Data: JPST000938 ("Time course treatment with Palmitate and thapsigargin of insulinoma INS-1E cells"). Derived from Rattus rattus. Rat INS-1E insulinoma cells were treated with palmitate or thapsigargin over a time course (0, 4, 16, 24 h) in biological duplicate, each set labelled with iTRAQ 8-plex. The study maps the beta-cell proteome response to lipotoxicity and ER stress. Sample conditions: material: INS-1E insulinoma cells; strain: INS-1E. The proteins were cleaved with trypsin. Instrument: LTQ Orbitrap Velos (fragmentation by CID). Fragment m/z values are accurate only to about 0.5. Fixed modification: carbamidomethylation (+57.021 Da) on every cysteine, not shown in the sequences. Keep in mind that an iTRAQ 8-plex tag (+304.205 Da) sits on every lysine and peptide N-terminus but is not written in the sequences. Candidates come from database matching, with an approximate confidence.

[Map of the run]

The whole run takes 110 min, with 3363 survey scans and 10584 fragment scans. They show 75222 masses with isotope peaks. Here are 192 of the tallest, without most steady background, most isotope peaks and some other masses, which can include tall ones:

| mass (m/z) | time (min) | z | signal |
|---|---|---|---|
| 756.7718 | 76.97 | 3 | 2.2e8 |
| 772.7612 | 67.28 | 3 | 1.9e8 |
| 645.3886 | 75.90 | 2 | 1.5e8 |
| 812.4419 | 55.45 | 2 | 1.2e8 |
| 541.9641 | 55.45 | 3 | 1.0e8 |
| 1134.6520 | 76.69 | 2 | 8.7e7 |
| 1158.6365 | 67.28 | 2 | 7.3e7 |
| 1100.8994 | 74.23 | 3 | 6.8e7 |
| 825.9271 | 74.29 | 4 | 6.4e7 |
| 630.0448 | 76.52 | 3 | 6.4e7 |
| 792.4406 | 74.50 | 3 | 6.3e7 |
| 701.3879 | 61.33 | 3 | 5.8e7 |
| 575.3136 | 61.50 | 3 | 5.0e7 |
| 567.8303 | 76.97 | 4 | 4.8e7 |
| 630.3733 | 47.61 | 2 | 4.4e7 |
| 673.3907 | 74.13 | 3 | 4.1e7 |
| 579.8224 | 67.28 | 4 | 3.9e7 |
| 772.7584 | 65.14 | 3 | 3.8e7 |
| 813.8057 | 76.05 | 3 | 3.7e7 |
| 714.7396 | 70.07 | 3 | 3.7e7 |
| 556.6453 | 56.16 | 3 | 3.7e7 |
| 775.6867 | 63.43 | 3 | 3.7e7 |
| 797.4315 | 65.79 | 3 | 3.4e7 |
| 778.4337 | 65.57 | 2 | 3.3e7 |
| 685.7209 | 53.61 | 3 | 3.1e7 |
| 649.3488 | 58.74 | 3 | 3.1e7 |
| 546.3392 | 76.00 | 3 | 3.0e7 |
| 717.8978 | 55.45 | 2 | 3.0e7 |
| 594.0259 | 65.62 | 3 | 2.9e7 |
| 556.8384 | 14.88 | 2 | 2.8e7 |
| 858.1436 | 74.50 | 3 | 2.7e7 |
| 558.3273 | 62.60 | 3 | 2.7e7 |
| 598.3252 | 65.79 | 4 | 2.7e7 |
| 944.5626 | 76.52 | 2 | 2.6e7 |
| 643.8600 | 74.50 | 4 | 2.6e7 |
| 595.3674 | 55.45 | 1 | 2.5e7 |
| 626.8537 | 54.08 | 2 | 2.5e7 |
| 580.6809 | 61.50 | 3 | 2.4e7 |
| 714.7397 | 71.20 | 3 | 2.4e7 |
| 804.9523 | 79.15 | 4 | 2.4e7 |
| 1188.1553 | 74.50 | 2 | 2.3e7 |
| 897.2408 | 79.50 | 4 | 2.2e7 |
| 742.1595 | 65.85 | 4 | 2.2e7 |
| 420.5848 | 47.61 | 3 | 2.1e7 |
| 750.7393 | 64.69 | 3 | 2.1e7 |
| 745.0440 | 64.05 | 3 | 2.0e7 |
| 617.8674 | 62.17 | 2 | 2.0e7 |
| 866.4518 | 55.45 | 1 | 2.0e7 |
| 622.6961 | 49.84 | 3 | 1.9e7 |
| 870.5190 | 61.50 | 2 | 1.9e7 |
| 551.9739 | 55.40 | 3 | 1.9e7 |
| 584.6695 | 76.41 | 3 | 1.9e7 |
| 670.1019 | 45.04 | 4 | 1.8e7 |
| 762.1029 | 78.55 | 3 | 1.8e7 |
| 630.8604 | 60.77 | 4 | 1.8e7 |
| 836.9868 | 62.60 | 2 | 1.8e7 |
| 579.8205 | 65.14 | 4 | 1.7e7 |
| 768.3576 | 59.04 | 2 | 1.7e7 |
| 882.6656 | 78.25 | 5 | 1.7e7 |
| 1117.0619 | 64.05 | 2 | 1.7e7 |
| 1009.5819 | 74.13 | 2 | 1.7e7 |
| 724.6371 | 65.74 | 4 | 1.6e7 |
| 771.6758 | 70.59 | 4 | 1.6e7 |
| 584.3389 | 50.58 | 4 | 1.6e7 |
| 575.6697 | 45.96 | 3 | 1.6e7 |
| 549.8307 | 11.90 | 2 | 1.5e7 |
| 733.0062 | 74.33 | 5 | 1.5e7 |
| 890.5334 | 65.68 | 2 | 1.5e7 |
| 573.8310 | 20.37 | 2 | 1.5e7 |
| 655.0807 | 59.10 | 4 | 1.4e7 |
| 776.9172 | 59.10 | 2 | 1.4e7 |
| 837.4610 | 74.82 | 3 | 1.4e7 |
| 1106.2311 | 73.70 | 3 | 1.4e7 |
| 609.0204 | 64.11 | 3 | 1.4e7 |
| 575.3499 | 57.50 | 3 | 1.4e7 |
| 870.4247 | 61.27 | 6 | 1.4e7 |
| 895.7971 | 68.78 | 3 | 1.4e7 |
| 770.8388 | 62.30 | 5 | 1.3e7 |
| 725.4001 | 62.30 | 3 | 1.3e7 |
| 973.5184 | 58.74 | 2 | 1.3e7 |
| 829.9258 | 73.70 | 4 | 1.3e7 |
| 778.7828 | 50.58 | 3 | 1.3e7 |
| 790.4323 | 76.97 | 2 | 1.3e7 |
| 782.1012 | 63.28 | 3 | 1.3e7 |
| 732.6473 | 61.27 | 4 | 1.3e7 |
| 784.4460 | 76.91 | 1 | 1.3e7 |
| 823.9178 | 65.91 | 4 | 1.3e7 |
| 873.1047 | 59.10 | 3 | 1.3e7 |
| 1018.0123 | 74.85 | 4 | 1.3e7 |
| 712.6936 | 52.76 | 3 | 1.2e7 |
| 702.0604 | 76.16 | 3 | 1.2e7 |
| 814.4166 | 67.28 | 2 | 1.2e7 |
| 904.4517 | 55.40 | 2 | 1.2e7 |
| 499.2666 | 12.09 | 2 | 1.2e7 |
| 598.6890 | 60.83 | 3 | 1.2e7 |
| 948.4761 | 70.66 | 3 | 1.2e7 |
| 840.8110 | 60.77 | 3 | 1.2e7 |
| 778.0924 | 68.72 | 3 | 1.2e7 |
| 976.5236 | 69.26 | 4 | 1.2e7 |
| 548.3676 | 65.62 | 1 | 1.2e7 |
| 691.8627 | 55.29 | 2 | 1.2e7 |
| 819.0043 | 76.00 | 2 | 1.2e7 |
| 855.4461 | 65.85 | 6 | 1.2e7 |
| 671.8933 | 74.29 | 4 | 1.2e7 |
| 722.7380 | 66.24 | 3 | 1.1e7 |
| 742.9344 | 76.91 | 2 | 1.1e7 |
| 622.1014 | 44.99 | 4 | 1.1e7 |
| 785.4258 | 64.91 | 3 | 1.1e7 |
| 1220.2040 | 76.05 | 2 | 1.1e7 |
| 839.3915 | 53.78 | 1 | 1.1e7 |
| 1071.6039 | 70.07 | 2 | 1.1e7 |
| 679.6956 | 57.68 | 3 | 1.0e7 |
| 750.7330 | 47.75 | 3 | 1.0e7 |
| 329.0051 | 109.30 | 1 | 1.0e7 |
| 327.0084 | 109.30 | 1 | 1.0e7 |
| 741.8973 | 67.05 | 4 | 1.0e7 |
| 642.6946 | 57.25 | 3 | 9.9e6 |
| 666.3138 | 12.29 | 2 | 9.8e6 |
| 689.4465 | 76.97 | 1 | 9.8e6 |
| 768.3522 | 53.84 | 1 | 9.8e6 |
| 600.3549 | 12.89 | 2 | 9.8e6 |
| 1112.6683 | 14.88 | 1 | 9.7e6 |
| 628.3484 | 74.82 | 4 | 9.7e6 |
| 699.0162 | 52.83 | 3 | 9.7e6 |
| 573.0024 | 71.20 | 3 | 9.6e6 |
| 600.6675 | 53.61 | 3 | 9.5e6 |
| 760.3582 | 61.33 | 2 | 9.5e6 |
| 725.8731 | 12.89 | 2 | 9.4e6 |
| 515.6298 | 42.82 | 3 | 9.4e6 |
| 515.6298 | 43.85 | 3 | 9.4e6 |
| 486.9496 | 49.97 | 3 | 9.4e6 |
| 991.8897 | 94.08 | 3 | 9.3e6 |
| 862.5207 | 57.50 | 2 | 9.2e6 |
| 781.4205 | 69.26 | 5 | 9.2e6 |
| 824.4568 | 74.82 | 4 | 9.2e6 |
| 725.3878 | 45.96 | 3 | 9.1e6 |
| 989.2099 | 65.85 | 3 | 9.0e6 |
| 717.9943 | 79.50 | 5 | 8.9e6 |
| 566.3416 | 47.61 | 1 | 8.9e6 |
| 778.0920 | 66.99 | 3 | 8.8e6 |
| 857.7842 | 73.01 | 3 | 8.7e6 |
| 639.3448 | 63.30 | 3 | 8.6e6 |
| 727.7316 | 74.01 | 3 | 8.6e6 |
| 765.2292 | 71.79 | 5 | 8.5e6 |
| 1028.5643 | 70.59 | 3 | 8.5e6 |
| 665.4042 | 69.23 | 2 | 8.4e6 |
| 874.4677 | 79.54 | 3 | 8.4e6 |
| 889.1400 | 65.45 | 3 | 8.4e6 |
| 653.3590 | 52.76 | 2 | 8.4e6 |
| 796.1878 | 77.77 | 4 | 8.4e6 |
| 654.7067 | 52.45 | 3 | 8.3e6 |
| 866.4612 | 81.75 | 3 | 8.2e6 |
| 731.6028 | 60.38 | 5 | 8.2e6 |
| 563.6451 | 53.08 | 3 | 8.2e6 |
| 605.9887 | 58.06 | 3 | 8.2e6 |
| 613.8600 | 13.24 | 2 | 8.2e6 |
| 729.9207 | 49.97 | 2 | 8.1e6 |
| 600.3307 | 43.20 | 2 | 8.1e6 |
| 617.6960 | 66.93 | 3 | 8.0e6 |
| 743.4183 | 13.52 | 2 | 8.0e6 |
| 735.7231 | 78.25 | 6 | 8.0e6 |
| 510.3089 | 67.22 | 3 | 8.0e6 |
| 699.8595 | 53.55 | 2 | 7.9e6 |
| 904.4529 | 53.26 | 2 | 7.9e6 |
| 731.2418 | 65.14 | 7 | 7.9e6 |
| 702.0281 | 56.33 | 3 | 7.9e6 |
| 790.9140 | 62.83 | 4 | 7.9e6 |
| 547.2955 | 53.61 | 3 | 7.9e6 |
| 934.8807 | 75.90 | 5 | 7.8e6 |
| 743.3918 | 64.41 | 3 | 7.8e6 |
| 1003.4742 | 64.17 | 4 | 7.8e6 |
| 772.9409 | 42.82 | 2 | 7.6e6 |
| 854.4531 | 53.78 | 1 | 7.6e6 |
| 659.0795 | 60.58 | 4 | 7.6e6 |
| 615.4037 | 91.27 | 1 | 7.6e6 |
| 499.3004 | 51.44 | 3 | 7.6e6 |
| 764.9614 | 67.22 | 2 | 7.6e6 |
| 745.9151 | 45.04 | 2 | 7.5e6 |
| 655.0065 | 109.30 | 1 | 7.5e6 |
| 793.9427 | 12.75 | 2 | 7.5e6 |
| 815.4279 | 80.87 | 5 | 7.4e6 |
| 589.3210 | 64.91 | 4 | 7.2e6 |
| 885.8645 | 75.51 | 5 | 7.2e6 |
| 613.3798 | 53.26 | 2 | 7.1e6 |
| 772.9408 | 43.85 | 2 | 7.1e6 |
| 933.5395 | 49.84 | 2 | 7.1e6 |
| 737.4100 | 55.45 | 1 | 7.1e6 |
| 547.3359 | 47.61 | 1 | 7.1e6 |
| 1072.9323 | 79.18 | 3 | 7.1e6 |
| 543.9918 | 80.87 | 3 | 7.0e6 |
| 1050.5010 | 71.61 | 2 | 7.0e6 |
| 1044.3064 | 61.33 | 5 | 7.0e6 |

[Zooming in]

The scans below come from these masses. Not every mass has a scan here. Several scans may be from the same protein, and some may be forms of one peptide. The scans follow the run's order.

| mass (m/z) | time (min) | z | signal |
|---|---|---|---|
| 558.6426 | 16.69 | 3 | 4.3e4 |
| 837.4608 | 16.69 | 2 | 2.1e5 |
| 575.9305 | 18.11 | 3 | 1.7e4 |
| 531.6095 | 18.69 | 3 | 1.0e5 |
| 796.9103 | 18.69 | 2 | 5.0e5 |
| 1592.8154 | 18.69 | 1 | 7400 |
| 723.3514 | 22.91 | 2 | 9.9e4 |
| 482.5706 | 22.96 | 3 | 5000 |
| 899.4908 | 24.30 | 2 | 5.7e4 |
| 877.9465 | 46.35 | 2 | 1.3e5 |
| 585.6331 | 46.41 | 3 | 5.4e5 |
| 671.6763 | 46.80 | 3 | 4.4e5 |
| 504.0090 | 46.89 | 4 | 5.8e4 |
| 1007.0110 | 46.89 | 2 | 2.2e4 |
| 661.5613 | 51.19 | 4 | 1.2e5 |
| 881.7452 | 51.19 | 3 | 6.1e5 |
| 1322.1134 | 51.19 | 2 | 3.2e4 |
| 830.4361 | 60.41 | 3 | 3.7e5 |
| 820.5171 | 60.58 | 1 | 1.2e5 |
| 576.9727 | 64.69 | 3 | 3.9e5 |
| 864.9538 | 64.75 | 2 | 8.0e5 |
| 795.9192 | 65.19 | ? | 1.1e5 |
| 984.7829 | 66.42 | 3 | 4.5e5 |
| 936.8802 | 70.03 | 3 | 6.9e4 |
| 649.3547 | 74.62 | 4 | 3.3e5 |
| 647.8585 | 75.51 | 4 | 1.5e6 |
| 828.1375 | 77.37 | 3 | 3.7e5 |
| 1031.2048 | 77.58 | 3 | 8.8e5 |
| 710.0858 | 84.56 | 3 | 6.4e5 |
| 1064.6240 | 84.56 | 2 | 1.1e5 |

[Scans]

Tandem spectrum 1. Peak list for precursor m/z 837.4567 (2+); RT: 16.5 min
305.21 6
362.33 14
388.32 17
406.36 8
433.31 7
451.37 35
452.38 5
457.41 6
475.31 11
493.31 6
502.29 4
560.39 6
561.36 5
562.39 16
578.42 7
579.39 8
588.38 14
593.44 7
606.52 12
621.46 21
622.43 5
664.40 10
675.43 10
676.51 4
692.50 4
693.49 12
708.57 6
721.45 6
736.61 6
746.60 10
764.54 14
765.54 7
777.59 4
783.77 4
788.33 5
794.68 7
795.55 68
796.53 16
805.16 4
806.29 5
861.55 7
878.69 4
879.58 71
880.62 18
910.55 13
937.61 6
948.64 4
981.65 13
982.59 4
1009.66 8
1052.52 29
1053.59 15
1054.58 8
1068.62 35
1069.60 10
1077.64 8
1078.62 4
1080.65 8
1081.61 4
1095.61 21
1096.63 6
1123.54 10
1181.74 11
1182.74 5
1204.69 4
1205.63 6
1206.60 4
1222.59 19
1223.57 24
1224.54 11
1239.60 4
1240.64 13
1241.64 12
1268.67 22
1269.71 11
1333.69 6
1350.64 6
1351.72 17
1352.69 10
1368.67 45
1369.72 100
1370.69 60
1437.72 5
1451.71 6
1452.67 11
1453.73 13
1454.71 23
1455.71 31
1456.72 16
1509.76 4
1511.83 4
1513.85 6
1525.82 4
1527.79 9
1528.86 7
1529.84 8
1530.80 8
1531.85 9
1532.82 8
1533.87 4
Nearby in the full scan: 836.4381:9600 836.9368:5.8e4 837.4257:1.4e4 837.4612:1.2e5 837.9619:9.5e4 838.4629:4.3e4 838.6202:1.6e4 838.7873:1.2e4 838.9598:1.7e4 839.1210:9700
Call: TSLSADSEQK - very high
Fragment annotation:
879.58	b6
795.55	y4
451.37	y1
1068.62	y7
1223.57	b9
1268.67	y9
1095.61	b8
880.62	b6+i
796.53	y4+i
562.39	y2-NH3
764.54	b5
588.38	b3-H2O
910.55	y5
981.65	y6
606.52	b3
693.49	b4
1224.54	b9+i
1181.74	y8
475.31	b2-H2O
1269.71	y9+i
1069.60	y7+i
675.43	b4-H2O
406.36	b1
579.39	y2
1077.64	b8-H2O
861.55	b6-H2O
433.31	y1-H2O
765.54	b5+i
578.42	a3
1205.63	b9-H2O
1096.63	b8+i
708.57	y3
493.31	b2
452.38	y1+i
1182.74	y8+i
676.51	b4-H2O+i
982.59	y6+i
777.59	y4-H2O
948.64	b7-H2O
1078.62	b8-H2O+i

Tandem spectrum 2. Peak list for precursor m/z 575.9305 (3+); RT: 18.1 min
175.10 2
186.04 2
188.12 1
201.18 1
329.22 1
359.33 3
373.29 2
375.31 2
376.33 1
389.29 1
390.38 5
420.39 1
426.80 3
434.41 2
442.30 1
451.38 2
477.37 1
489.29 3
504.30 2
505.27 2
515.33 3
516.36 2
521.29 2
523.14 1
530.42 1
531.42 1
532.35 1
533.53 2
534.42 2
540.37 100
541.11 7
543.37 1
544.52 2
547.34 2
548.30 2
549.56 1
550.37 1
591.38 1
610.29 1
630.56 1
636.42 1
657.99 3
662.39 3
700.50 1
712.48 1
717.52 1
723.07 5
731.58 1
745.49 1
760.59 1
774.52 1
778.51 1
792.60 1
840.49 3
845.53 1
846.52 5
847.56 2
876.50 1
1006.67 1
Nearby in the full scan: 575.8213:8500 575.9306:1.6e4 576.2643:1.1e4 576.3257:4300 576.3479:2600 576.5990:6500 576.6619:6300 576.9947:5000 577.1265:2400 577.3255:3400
Call: not identified

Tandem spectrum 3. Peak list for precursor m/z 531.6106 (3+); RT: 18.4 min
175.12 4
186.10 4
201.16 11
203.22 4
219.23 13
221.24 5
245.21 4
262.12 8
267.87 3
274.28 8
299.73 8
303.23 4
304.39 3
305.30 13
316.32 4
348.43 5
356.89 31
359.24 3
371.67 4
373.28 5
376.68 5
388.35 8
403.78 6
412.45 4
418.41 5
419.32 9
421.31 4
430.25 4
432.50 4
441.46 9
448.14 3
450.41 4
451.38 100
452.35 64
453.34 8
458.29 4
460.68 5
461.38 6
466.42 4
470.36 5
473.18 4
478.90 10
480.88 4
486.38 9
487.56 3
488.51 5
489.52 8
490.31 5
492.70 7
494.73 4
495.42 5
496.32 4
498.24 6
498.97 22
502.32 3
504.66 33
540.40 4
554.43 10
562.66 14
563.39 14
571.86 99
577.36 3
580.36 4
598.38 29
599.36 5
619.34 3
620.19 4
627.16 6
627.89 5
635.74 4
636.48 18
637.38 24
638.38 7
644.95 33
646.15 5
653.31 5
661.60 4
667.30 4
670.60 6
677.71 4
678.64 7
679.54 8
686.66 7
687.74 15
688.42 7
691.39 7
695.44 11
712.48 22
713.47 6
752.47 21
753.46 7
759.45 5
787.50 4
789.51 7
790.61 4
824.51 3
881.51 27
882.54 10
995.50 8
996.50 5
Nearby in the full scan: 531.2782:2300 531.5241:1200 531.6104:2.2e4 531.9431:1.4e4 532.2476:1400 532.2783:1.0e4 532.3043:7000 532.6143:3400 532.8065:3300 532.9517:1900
Call: FANDENM[+15.9949]K - very high
Fragment annotation:
451.38	y1
356.89	y3²⁺
598.38	y2
881.51	b5
637.38	b3
712.48	y3
752.47	b4
695.44	y3-NH3
478.90	y5²⁺
882.54	b5+i
441.46	b5²⁺
995.50	b6
753.46	b4+i
638.38	b3+i
713.47	y3+i
599.36	y2+i
495.42	a2
996.50	b6+i
421.31	y4²⁺

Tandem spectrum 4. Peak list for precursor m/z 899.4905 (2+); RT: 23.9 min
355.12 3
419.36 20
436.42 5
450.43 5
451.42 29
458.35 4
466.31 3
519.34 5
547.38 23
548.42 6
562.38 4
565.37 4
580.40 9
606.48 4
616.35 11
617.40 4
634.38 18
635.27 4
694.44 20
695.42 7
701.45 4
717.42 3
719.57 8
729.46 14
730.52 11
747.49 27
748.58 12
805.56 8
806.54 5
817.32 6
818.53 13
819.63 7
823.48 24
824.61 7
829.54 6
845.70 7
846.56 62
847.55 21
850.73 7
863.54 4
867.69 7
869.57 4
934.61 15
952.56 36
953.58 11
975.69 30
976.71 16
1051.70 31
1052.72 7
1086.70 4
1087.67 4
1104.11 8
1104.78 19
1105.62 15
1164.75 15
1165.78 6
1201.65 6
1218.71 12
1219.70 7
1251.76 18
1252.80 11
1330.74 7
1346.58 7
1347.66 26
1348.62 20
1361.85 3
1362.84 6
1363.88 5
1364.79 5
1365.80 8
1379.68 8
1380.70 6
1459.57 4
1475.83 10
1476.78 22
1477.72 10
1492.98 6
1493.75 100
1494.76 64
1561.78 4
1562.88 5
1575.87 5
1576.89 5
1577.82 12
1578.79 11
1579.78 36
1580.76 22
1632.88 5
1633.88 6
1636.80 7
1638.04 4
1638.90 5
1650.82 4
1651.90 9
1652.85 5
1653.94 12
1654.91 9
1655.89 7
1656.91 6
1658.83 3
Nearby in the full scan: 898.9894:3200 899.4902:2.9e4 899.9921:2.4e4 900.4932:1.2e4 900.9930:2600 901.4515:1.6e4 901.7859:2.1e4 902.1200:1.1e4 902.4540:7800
Call: NQSLVEENEK - very high
Fragment annotation:
846.56	b5
952.56	y5
1051.70	y6
975.69	b6
451.42	y1
747.49	b4
1347.66	b9
823.48	y4
547.38	b2
847.55	b5+i
1348.62	b9+i
419.36	b1
694.44	y3
1104.78	b7
1251.76	y8
634.38	b3
976.71	b6+i
1105.62	b7+i
1164.75	y7
934.61	y5-H2O
729.46	b4-H2O
818.53	a5
1218.71	b8
748.58	b4+i
616.35	b3-H2O
953.58	y5+i
1252.80	y8+i
580.40	y2
719.57	a4
805.56	y4-H2O
824.61	y4+i
1330.74	b9-NH3
1219.70	b8+i
1052.72	y6+i
695.42	y3+i
829.54	b5-NH3
1165.78	y7+i
548.42	b2+i
1201.65	b8-NH3
1362.84	y9-NH3
519.34	a2
1363.88	y9-NH3+i
606.48	a3
1087.67	b7-NH3
562.38	y2-H2O
1086.70	b7-H2O
635.27	b3+i
1361.85	y9-H2O

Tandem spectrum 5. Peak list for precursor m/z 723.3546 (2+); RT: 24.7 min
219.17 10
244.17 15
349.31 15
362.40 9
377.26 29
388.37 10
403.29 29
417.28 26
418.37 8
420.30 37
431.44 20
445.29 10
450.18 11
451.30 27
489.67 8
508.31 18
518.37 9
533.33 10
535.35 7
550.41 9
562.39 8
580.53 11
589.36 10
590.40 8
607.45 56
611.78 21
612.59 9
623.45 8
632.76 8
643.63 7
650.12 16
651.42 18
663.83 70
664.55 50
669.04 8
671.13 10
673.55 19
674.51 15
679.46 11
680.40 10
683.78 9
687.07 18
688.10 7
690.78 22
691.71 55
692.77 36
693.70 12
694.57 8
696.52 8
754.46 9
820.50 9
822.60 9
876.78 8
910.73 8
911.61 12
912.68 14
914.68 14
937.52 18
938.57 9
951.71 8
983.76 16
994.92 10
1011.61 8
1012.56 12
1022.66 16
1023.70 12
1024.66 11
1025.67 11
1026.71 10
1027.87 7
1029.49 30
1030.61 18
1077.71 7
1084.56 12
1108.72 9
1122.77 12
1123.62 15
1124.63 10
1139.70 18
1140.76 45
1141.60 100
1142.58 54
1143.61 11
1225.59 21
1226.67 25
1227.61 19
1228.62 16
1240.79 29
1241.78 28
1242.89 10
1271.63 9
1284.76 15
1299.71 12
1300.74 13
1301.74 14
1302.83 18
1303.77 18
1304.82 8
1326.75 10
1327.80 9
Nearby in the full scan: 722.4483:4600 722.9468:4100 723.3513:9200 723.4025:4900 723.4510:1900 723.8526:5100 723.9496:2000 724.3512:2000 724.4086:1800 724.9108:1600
Call: GTYQCDLER - high
Fragment annotation:
1029.49	b6
417.28	y3
1030.61	b6+i
1012.56	b6-NH3
1084.56	y8
445.29	b2-H2O
362.40	b1
820.50	y6
1271.63	b8
754.46	b4
418.37	y3+i
1011.61	b6-H2O

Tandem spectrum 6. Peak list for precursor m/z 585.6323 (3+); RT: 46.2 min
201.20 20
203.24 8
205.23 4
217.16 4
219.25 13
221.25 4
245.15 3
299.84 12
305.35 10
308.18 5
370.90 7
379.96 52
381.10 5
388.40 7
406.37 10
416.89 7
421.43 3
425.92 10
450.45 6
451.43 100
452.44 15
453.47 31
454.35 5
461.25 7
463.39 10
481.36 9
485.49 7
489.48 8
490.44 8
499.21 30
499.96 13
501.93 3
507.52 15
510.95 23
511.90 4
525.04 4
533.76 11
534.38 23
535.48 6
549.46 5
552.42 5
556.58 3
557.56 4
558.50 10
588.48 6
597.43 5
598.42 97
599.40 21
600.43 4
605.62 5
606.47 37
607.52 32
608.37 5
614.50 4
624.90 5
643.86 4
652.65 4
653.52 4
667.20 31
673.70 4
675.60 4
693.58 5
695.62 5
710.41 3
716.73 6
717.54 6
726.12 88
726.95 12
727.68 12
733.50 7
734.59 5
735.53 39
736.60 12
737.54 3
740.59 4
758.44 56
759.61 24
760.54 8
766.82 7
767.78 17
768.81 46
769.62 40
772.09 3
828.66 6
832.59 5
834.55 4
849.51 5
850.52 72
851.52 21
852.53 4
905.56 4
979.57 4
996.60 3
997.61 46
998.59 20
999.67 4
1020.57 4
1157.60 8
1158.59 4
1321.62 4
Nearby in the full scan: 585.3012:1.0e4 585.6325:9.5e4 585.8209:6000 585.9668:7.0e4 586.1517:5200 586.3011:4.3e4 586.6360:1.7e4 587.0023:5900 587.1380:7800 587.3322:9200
Call: TTVEDFCM[+15.9949]K - very high
Fragment annotation:
451.43	y1
598.42	y2
850.52	b5
758.44	y3
379.96	y3²⁺
997.61	b6
735.53	b4
606.47	b3
453.47	y4²⁺
499.21	b6²⁺
759.61	y3+i
510.95	y5²⁺
851.52	b5+i
599.40	y2+i
998.59	b6+i
452.44	y1+i
507.52	b2
736.60	b4+i
299.84	y2²⁺
406.37	b1
425.92	b5²⁺
1157.60	b7
588.48	b3-H2O
624.90	y7²⁺
1158.59	b7+i
905.56	y4
675.60	y8²⁺
979.57	b6-H2O
1020.57	y5

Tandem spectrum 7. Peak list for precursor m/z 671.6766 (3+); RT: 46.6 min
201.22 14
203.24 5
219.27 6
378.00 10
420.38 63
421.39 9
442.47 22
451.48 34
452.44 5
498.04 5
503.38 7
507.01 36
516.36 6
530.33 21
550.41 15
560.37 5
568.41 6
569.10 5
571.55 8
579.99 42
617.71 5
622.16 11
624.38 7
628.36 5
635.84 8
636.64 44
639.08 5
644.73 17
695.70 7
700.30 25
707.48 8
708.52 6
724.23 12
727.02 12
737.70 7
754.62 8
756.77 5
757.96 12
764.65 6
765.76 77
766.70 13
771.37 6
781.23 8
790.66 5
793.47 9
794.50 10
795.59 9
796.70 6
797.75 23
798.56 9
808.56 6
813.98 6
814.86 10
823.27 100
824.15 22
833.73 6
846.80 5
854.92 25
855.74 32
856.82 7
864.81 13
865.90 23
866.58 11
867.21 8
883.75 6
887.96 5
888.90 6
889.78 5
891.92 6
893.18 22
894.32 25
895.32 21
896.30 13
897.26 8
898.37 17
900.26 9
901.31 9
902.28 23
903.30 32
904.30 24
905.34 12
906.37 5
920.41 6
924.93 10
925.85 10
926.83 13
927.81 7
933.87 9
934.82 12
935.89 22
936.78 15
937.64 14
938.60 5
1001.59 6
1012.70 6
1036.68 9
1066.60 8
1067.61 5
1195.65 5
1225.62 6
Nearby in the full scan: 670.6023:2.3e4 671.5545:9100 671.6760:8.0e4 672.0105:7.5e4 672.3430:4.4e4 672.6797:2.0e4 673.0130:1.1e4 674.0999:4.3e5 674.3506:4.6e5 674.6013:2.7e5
Call: DM[+15.9949]GFTEEEFKR - very high
Fragment annotation:
420.38	b1
507.01	y5²⁺
797.75	y10²⁺
442.47	y4²⁺
724.23	y9²⁺
622.16	y7²⁺
866.58	y4-NH3
378.00	y3²⁺
421.39	b1+i
754.62	y3
571.55	y6²⁺
624.38	b3
771.37	b4
1001.59	b6
1012.70	y5

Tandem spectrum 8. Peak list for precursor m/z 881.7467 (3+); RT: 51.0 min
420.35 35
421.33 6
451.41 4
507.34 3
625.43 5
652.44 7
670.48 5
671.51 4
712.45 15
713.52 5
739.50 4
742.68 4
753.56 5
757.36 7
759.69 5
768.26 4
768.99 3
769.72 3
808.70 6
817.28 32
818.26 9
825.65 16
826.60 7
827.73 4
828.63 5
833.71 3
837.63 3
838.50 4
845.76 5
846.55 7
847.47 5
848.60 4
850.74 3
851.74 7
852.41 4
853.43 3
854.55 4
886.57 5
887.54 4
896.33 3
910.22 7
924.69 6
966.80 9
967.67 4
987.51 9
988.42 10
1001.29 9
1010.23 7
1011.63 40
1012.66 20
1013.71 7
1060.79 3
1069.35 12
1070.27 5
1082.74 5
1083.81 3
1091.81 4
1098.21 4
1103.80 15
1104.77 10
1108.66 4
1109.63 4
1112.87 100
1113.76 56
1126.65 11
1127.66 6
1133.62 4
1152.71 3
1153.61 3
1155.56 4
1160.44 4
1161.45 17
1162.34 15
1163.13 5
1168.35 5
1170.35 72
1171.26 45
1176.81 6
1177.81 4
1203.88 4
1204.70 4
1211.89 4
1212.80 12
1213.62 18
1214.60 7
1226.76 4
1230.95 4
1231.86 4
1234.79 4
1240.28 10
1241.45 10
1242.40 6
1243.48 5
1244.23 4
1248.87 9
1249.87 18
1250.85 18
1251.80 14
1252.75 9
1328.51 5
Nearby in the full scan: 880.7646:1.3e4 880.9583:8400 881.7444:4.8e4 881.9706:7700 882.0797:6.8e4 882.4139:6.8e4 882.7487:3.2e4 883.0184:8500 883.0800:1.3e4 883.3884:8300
Call: DSYSECNSNRDSVLSYTSVR - very high
Fragment annotation:
1112.87	y19²⁺
1011.63	y9
420.35	b1
817.28	b11²⁺
1012.66	y9+i
825.65	y7
1103.80	y19-H2O²⁺
712.45	y6
1069.35	y18²⁺
1126.65	y10
966.80	b14²⁺
987.51	y17²⁺
1001.29	b15-H2O²⁺
757.36	b4
826.60	y7+i
652.44	b3-H2O
421.33	b1+i
1127.66	y10+i
670.48	b3
713.52	y6+i
886.57	b5
625.43	y5
887.54	b5+i
507.34	b2

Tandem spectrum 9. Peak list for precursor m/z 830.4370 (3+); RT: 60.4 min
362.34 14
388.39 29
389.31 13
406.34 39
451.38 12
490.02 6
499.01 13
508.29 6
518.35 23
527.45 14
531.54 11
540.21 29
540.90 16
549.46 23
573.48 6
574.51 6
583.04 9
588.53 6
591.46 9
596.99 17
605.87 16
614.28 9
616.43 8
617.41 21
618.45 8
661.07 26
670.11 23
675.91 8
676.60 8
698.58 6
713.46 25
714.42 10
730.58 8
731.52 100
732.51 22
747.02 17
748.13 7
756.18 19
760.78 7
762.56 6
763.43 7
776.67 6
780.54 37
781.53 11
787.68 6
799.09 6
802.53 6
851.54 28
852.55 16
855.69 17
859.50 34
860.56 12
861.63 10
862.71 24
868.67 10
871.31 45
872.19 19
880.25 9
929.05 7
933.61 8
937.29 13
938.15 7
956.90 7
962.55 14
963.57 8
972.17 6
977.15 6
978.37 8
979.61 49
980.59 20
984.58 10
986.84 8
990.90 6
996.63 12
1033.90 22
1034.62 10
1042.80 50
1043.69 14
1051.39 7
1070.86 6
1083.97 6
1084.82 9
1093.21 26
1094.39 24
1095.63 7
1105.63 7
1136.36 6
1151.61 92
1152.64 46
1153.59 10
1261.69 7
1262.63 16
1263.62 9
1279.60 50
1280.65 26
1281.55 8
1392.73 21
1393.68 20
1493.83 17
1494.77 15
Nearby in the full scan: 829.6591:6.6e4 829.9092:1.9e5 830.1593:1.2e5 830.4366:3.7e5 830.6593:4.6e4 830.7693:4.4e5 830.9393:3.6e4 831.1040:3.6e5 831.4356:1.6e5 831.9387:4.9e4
Call: TPLDQHTLQGDQAYVETIR - very high
Fragment annotation:
731.52	b4
1151.61	y10
1042.80	y18²⁺
1279.60	y11
979.61	y8
1152.64	y10+i
406.34	b1
780.54	y6
859.50	b5
851.54	y7
661.07	b9-H2O²⁺
1280.65	y11+i
713.46	b4-H2O
670.11	b9²⁺
549.46	b7²⁺
518.35	y4
732.51	b4+i
1392.73	y12
617.41	y5
1393.68	y12+i
980.59	y8+i
756.18	b11²⁺
855.69	b13²⁺
1493.83	y13
852.55	y7+i
605.87	b8²⁺
1262.63	y11-NH3
1494.77	y13+i
962.55	y8-NH3
499.01	b6²⁺
389.31	y3
937.29	b14²⁺ or y16²⁺
996.63	b6
860.56	b5+i
781.53	y6+i
714.42	b4-H2O+i
880.25	y15²⁺
1263.62	y11-NH3+i
616.43	b3
963.57	y8-NH3+i
618.45	y5+i
986.84	b15²⁺
763.43	y6-NH3
1261.69	y11-H2O
588.53	a3
762.56	y6-H2O
698.58	b10²⁺

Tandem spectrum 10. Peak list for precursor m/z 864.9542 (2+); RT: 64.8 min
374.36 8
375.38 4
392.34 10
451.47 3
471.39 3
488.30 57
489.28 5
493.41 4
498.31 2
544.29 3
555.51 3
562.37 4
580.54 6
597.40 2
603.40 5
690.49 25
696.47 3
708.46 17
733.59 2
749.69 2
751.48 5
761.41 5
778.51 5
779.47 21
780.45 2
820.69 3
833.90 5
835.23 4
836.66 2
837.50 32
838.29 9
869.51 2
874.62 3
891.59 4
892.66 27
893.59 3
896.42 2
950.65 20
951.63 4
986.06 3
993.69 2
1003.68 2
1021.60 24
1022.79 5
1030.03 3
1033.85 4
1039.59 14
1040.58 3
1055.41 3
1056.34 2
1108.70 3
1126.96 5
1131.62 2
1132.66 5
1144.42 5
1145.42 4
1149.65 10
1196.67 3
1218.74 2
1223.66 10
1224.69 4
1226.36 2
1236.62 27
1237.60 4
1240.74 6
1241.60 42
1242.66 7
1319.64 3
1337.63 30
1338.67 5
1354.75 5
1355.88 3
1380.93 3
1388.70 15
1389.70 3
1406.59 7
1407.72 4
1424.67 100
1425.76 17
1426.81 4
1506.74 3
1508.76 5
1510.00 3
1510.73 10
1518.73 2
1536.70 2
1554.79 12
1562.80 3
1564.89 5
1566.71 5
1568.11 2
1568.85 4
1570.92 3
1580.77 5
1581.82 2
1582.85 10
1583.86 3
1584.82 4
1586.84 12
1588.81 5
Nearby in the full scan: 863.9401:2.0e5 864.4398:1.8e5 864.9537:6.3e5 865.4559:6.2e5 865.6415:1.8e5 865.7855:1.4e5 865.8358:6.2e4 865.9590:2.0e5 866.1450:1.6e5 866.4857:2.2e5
Call: STSQALFSDLAER - very high
Fragment annotation:
488.30	y4
1241.60	b9
837.50	y7
1337.63	y12
892.66	b6
1236.62	y11
690.49	b4-H2O or y6
1021.60	y9
779.47	b5
950.65	y8
708.46	b4
1039.59	b7
1554.79	b12
1149.65	y10
392.34	b1
1223.66	b9-H2O
1242.66	b9+i
1354.75	b10
751.48	a5
489.28	y4+i
761.41	b5-H2O
1022.79	y9+i
1338.67	y12+i
603.40	y5
1132.66	y10-NH3
562.37	b3-H2O
951.63	y8+i
493.41	b2
1237.60	y11+i
1040.58	b7+i
874.62	b6-H2O
893.59	b6+i
1319.64	y12-H2O
471.39	y4-NH3
1355.88	b10+i
1108.70	b8-H2O
1131.62	y10-H2O
1218.74	y11-H2O
780.45	b5+i

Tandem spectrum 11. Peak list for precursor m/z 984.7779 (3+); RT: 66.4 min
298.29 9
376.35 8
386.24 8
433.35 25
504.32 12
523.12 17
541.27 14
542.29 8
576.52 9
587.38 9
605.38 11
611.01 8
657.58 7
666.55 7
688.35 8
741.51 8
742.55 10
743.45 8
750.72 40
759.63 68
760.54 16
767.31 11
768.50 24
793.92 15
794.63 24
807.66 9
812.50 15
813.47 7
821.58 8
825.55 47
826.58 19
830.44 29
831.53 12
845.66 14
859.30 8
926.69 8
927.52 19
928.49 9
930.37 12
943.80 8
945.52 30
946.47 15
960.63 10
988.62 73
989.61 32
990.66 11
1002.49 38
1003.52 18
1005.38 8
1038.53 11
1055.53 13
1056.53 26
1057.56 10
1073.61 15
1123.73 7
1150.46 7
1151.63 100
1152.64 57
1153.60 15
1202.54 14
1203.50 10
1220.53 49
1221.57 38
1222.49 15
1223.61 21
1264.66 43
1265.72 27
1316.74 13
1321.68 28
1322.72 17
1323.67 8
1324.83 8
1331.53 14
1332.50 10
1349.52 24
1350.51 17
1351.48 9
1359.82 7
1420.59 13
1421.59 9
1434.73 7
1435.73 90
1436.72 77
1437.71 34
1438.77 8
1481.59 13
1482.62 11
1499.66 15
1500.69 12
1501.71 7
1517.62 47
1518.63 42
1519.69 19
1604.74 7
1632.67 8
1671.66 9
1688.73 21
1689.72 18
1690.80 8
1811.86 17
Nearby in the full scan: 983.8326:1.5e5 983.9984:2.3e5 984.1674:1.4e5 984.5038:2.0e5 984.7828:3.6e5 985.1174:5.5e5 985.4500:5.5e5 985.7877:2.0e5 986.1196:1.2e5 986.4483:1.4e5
Call: QATYGYYLGNPAEFQDSSDHHTF - very high
Fragment annotation:
1151.63	b7
1435.73	b10
1436.72	b10+i
988.62	b6
759.63	y13²⁺
1152.64	b7+i
1220.53	y10
1517.62	y13
825.55	b5
1264.66	b8
1518.63	y13+i
1221.57	y10+i
989.61	b6+i
945.52	y8
830.44	y7
1321.68	b9
1265.72	b8+i
433.35	b1
768.50	b4
1349.52	y11
1688.73	y15
927.52	y8-H2O
826.58	b5+i
1689.72	y15+i
1322.72	b9+i
1350.51	y11+i
946.47	y8+i
1073.61	y9
1202.54	y10-H2O
541.27	y4
1055.53	y9-H2O or y18-H2O²⁺
1420.59	y12
831.53	y7+i
504.32	b2
767.31	b11²⁺
605.38	b3
1203.50	y10-H2O+i
587.38	b3-H2O
928.49	y8-H2O+i
1421.59	y12+i
611.01	y10²⁺
386.24	y3-H2O
666.55	y11-H2O²⁺
1123.73	a7

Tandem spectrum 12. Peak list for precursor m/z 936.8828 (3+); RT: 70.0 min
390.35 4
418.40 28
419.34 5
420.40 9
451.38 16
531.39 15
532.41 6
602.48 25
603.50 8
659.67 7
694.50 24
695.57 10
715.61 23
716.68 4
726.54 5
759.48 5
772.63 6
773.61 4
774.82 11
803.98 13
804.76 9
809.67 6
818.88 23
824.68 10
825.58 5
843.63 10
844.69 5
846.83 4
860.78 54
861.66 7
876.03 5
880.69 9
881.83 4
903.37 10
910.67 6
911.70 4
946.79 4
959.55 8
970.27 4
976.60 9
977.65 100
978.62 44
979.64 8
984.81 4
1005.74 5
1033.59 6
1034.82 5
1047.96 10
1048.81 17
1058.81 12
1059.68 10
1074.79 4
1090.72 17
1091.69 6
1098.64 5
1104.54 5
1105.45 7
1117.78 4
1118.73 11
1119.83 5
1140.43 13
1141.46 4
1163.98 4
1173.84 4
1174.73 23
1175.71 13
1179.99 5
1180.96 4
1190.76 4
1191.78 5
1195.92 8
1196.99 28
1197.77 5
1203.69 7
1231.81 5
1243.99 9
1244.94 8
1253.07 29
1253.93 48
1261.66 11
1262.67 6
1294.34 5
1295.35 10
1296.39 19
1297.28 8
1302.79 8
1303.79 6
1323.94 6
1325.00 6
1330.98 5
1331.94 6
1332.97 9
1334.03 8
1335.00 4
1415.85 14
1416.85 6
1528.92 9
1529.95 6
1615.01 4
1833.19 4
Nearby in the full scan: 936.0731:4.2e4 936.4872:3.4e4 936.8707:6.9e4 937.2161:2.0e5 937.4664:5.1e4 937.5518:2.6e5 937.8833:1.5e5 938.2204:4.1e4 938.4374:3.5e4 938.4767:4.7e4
Call: not identified

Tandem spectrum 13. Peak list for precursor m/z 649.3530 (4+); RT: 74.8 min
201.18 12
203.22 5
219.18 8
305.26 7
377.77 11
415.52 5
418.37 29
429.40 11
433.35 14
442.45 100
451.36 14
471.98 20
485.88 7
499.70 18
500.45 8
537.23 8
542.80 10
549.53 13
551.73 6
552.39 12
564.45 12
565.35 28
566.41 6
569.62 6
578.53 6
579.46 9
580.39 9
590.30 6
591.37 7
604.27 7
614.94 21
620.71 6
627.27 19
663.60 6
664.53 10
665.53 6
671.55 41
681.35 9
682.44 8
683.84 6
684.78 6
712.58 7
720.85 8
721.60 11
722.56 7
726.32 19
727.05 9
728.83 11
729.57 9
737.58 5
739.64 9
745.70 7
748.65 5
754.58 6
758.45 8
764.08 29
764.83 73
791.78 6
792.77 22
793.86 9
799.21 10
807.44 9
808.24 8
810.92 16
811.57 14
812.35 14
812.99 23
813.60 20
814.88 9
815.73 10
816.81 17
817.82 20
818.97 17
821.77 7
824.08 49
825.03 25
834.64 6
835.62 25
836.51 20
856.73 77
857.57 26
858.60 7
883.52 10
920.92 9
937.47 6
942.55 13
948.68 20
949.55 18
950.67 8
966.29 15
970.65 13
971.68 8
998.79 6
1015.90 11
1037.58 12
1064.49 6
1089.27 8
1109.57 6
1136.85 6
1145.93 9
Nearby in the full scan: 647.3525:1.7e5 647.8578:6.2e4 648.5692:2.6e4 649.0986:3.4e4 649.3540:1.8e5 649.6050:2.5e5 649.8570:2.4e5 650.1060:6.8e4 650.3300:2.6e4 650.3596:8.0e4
Call: no peptide assigned

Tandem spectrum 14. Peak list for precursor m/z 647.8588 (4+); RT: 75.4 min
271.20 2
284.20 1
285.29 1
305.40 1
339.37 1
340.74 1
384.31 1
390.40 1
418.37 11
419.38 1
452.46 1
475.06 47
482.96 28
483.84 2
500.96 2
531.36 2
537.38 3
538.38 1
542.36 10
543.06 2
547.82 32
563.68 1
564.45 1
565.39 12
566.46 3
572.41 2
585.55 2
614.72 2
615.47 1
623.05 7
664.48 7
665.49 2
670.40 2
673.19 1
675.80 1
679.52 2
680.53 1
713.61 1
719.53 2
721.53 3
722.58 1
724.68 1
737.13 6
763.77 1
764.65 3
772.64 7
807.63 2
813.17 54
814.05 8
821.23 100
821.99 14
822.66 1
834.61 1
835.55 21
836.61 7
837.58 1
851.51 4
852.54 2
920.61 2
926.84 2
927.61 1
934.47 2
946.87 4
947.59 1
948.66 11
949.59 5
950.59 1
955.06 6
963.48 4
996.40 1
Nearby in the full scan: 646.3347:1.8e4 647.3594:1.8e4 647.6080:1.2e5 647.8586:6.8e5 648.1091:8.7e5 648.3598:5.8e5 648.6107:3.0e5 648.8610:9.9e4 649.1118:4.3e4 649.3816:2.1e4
Call: LFVGNLP[+15.9949]ADITEDEFKR - low
Fragment annotation:
821.23	y11²⁺
475.06	b6²⁺
547.82	y11³⁺
835.55	b5
565.39	b2
418.37	b1
948.66	b6
836.61	b5+i
664.48	b3
949.59	b6+i
566.46	b2+i
537.38	a2
764.65	y10²⁺
721.53	b4
920.61	a6
665.49	b3+i
419.38	b1+i
722.58	b4+i

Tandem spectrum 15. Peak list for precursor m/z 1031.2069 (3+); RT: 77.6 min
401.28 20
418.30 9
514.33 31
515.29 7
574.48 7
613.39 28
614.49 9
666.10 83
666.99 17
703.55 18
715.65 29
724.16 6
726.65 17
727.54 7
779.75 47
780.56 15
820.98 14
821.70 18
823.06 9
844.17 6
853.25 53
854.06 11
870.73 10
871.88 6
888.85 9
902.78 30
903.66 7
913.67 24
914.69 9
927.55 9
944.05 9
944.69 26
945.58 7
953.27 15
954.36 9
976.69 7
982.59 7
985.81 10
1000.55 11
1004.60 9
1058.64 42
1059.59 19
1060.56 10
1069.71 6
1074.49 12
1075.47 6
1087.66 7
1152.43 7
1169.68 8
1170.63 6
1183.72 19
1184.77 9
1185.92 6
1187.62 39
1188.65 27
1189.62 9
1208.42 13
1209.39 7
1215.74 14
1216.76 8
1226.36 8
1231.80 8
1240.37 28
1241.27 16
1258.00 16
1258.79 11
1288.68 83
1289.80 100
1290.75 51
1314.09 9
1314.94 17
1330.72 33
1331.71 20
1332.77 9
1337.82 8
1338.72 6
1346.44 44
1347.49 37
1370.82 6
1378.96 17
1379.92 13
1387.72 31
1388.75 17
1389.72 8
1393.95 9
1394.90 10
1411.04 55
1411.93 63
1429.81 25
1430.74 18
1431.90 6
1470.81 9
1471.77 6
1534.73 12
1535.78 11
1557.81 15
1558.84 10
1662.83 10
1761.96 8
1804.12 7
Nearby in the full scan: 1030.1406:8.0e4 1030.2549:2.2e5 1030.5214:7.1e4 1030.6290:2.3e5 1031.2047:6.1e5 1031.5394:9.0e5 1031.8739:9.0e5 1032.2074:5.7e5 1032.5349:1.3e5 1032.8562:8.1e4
Call: LREPLSSQDVQM[+15.9949]VTENW[+31.9898]LVLEPR - high
Fragment annotation:
1289.80	b19²⁺
666.10	b9²⁺
1288.68	y10
1411.04	b21²⁺
853.25	b12²⁺
779.75	b11²⁺
1346.44	b20²⁺
1058.64	y8
1187.62	y9
1330.72	b9
1387.72	y11
514.33	y4
902.78	b13²⁺
715.65	b10²⁺
613.39	y5
1240.37	b18²⁺
1188.65	y9+i
944.69	y7 or b14-NH3²⁺
1429.81	b10
913.67	b5
401.28	y3
1331.71	b9+i
1183.72	b17²⁺
1059.59	y8+i
1430.74	b10+i
703.55	b3
1388.75	y11+i
1557.81	b11
953.27	b14²⁺
1215.74	b8
1534.73	y12
1074.49	b16²⁺
1535.78	y12+i
1000.55	b6
1558.84	b11+i
1662.83	y13
823.06	y13-H2O²⁺
927.55	y7-NH3
944.05	b14-H2O²⁺
418.30	b1
614.49	y5+i
914.69	b5+i
1761.96	y14
1216.76	b8+i
574.48	b2
1804.12	b13
1087.66	b7
982.59	b6-H2O
515.29	y4+i
844.17	b12-H2O²⁺
1069.71	b7-H2O

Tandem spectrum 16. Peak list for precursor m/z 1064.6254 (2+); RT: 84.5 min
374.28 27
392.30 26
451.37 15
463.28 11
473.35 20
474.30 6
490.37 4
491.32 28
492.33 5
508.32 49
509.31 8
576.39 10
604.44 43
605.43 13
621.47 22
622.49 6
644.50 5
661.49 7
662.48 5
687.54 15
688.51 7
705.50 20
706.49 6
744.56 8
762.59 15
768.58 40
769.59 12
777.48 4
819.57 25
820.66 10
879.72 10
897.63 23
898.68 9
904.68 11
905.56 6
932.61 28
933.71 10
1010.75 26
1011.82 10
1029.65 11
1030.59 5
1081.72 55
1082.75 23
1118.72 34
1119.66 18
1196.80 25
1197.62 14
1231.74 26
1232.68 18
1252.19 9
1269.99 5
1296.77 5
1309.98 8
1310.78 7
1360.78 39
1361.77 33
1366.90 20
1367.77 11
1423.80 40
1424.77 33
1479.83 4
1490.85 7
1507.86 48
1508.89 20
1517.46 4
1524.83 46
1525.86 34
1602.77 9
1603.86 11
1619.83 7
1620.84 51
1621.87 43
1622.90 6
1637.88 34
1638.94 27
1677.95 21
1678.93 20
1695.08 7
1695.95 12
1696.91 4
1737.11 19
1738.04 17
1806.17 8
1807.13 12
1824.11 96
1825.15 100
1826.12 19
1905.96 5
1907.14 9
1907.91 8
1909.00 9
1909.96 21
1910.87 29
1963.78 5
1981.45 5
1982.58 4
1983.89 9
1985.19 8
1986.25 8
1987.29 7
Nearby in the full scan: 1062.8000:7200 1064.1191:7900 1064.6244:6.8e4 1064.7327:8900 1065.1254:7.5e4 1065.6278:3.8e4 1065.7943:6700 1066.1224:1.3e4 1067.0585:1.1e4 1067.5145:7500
Call: SVLTGGLDALEFIGK - very high
Fragment annotation:
1081.72	y7
1620.84	b13
508.32	y2
1507.86	b12
1524.83	y12
1621.87	b13+i
604.44	b3
768.58	y4
1423.80	y11
1360.78	b11
1525.86	y12+i
1118.72	b9
1637.88	y13
1424.77	y11+i
1361.77	b11+i
491.32	b2
932.61	b7
1638.94	y13+i
1010.75	y6
392.30	b1
1231.74	b10
819.57	b6
1196.80	y8
897.63	y5
1082.75	y7+i
621.47	y3
1677.95	b14
1508.89	b12+i
705.50	b4
1678.93	b14+i
1366.90	y10
473.35	b2-H2O
1737.11	y14
1119.66	b9+i
1232.68	b10+i
1738.04	y14+i
762.59	b5
451.37	y1
687.54	b4-H2O
1197.62	y8+i
605.43	b3+i
769.59	y4+i
1029.65	b8-H2O
463.28	a2
1367.77	y10+i
933.71	b7+i
576.39	a3
1011.82	y6+i
820.66	b6+i
898.68	y5+i
744.56	b5-H2O
509.31	y2+i
688.51	b4-H2O+i
1619.83	y13-H2O
1490.85	b12-NH3
622.49	y3+i
706.49	b4+i
1030.59	b8-H2O+i
492.33	b2+i
490.37	y2-H2O
1479.83	a12

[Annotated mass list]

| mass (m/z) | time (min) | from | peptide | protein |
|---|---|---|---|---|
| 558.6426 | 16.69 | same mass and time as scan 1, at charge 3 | TSLSADSEQK | Akap13 |
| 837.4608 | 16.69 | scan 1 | TSLSADSEQK | Akap13 |
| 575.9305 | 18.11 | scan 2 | unlabelled | - |
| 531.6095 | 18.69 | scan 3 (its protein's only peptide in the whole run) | FANDENM[+15.9949]K | Abhd12 (rests on one peptide) |
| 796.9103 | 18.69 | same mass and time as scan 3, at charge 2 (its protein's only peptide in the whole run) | FANDENM[+15.9949]K | Abhd12 (rests on one peptide) |
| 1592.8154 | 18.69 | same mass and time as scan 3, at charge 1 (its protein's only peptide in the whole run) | FANDENM[+15.9949]K | Abhd12 (rests on one peptide) |
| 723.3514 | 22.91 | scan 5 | GTYQCDLER | Akap13 |
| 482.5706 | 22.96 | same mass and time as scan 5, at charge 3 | GTYQCDLER | Akap13 |
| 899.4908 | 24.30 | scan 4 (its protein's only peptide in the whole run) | NQSLVEENEK | Kif4a (rests on one peptide) |
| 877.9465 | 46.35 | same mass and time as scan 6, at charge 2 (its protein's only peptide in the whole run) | TTVEDFCM[+15.9949]K | Drg1 (rests on one peptide) |
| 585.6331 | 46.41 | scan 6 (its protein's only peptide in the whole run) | TTVEDFCM[+15.9949]K | Drg1 (rests on one peptide) |
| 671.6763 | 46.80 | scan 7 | DM[+15.9949]GFTEEEFKR | Ada |
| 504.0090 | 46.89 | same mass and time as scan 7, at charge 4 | DM[+15.9949]GFTEEEFKR | Ada |
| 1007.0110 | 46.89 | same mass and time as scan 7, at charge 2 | DM[+15.9949]GFTEEEFKR | Ada |
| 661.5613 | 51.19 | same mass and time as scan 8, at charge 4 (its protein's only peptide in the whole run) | DSYSECNSNRDSVLSYTSVR | Prex1 (rests on one peptide) |
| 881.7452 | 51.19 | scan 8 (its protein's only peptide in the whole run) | DSYSECNSNRDSVLSYTSVR | Prex1 (rests on one peptide) |
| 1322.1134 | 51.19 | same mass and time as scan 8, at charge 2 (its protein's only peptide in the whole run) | DSYSECNSNRDSVLSYTSVR | Prex1 (rests on one peptide) |
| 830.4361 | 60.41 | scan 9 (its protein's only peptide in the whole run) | TPLDQHTLQGDQAYVETIR | Sel1l3 (rests on one peptide) |
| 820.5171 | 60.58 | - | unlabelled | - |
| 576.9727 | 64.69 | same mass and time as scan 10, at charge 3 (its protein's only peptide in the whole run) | STSQALFSDLAER | Micu3 (rests on one peptide) |
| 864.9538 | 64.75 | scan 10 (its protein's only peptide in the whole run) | STSQALFSDLAER | Micu3 (rests on one peptide) |
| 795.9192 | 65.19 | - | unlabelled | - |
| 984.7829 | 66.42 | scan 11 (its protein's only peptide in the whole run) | QATYGYYLGNPAEFQDSSDHHTF | Rcn1 (rests on one peptide) |
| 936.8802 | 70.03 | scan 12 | unlabelled | - |
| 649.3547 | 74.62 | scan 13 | unlabelled | - |
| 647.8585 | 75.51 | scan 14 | LFVGNLP[+15.9949]ADITEDEFKR (uncertain) | Sfpq, if the peptide is right |
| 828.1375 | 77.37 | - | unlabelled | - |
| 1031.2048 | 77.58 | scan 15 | LREPLSSQDVQM[+15.9949]VTENW[+31.9898]LVLEPR | Cc2d1b |
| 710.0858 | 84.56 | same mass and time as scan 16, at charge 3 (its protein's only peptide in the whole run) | SVLTGGLDALEFIGK | Fam114a1 (rests on one peptide) |
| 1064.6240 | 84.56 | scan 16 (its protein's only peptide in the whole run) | SVLTGGLDALEFIGK | Fam114a1 (rests on one peptide) |

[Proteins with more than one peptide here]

- Scans 1 and 5: 2 peptides of A-kinase anchor protein 13 (Akap13, F1M3G7, Rattus norvegicus). These scans cover residues 1001-1010 and 2593-2601 of its 2760 residues.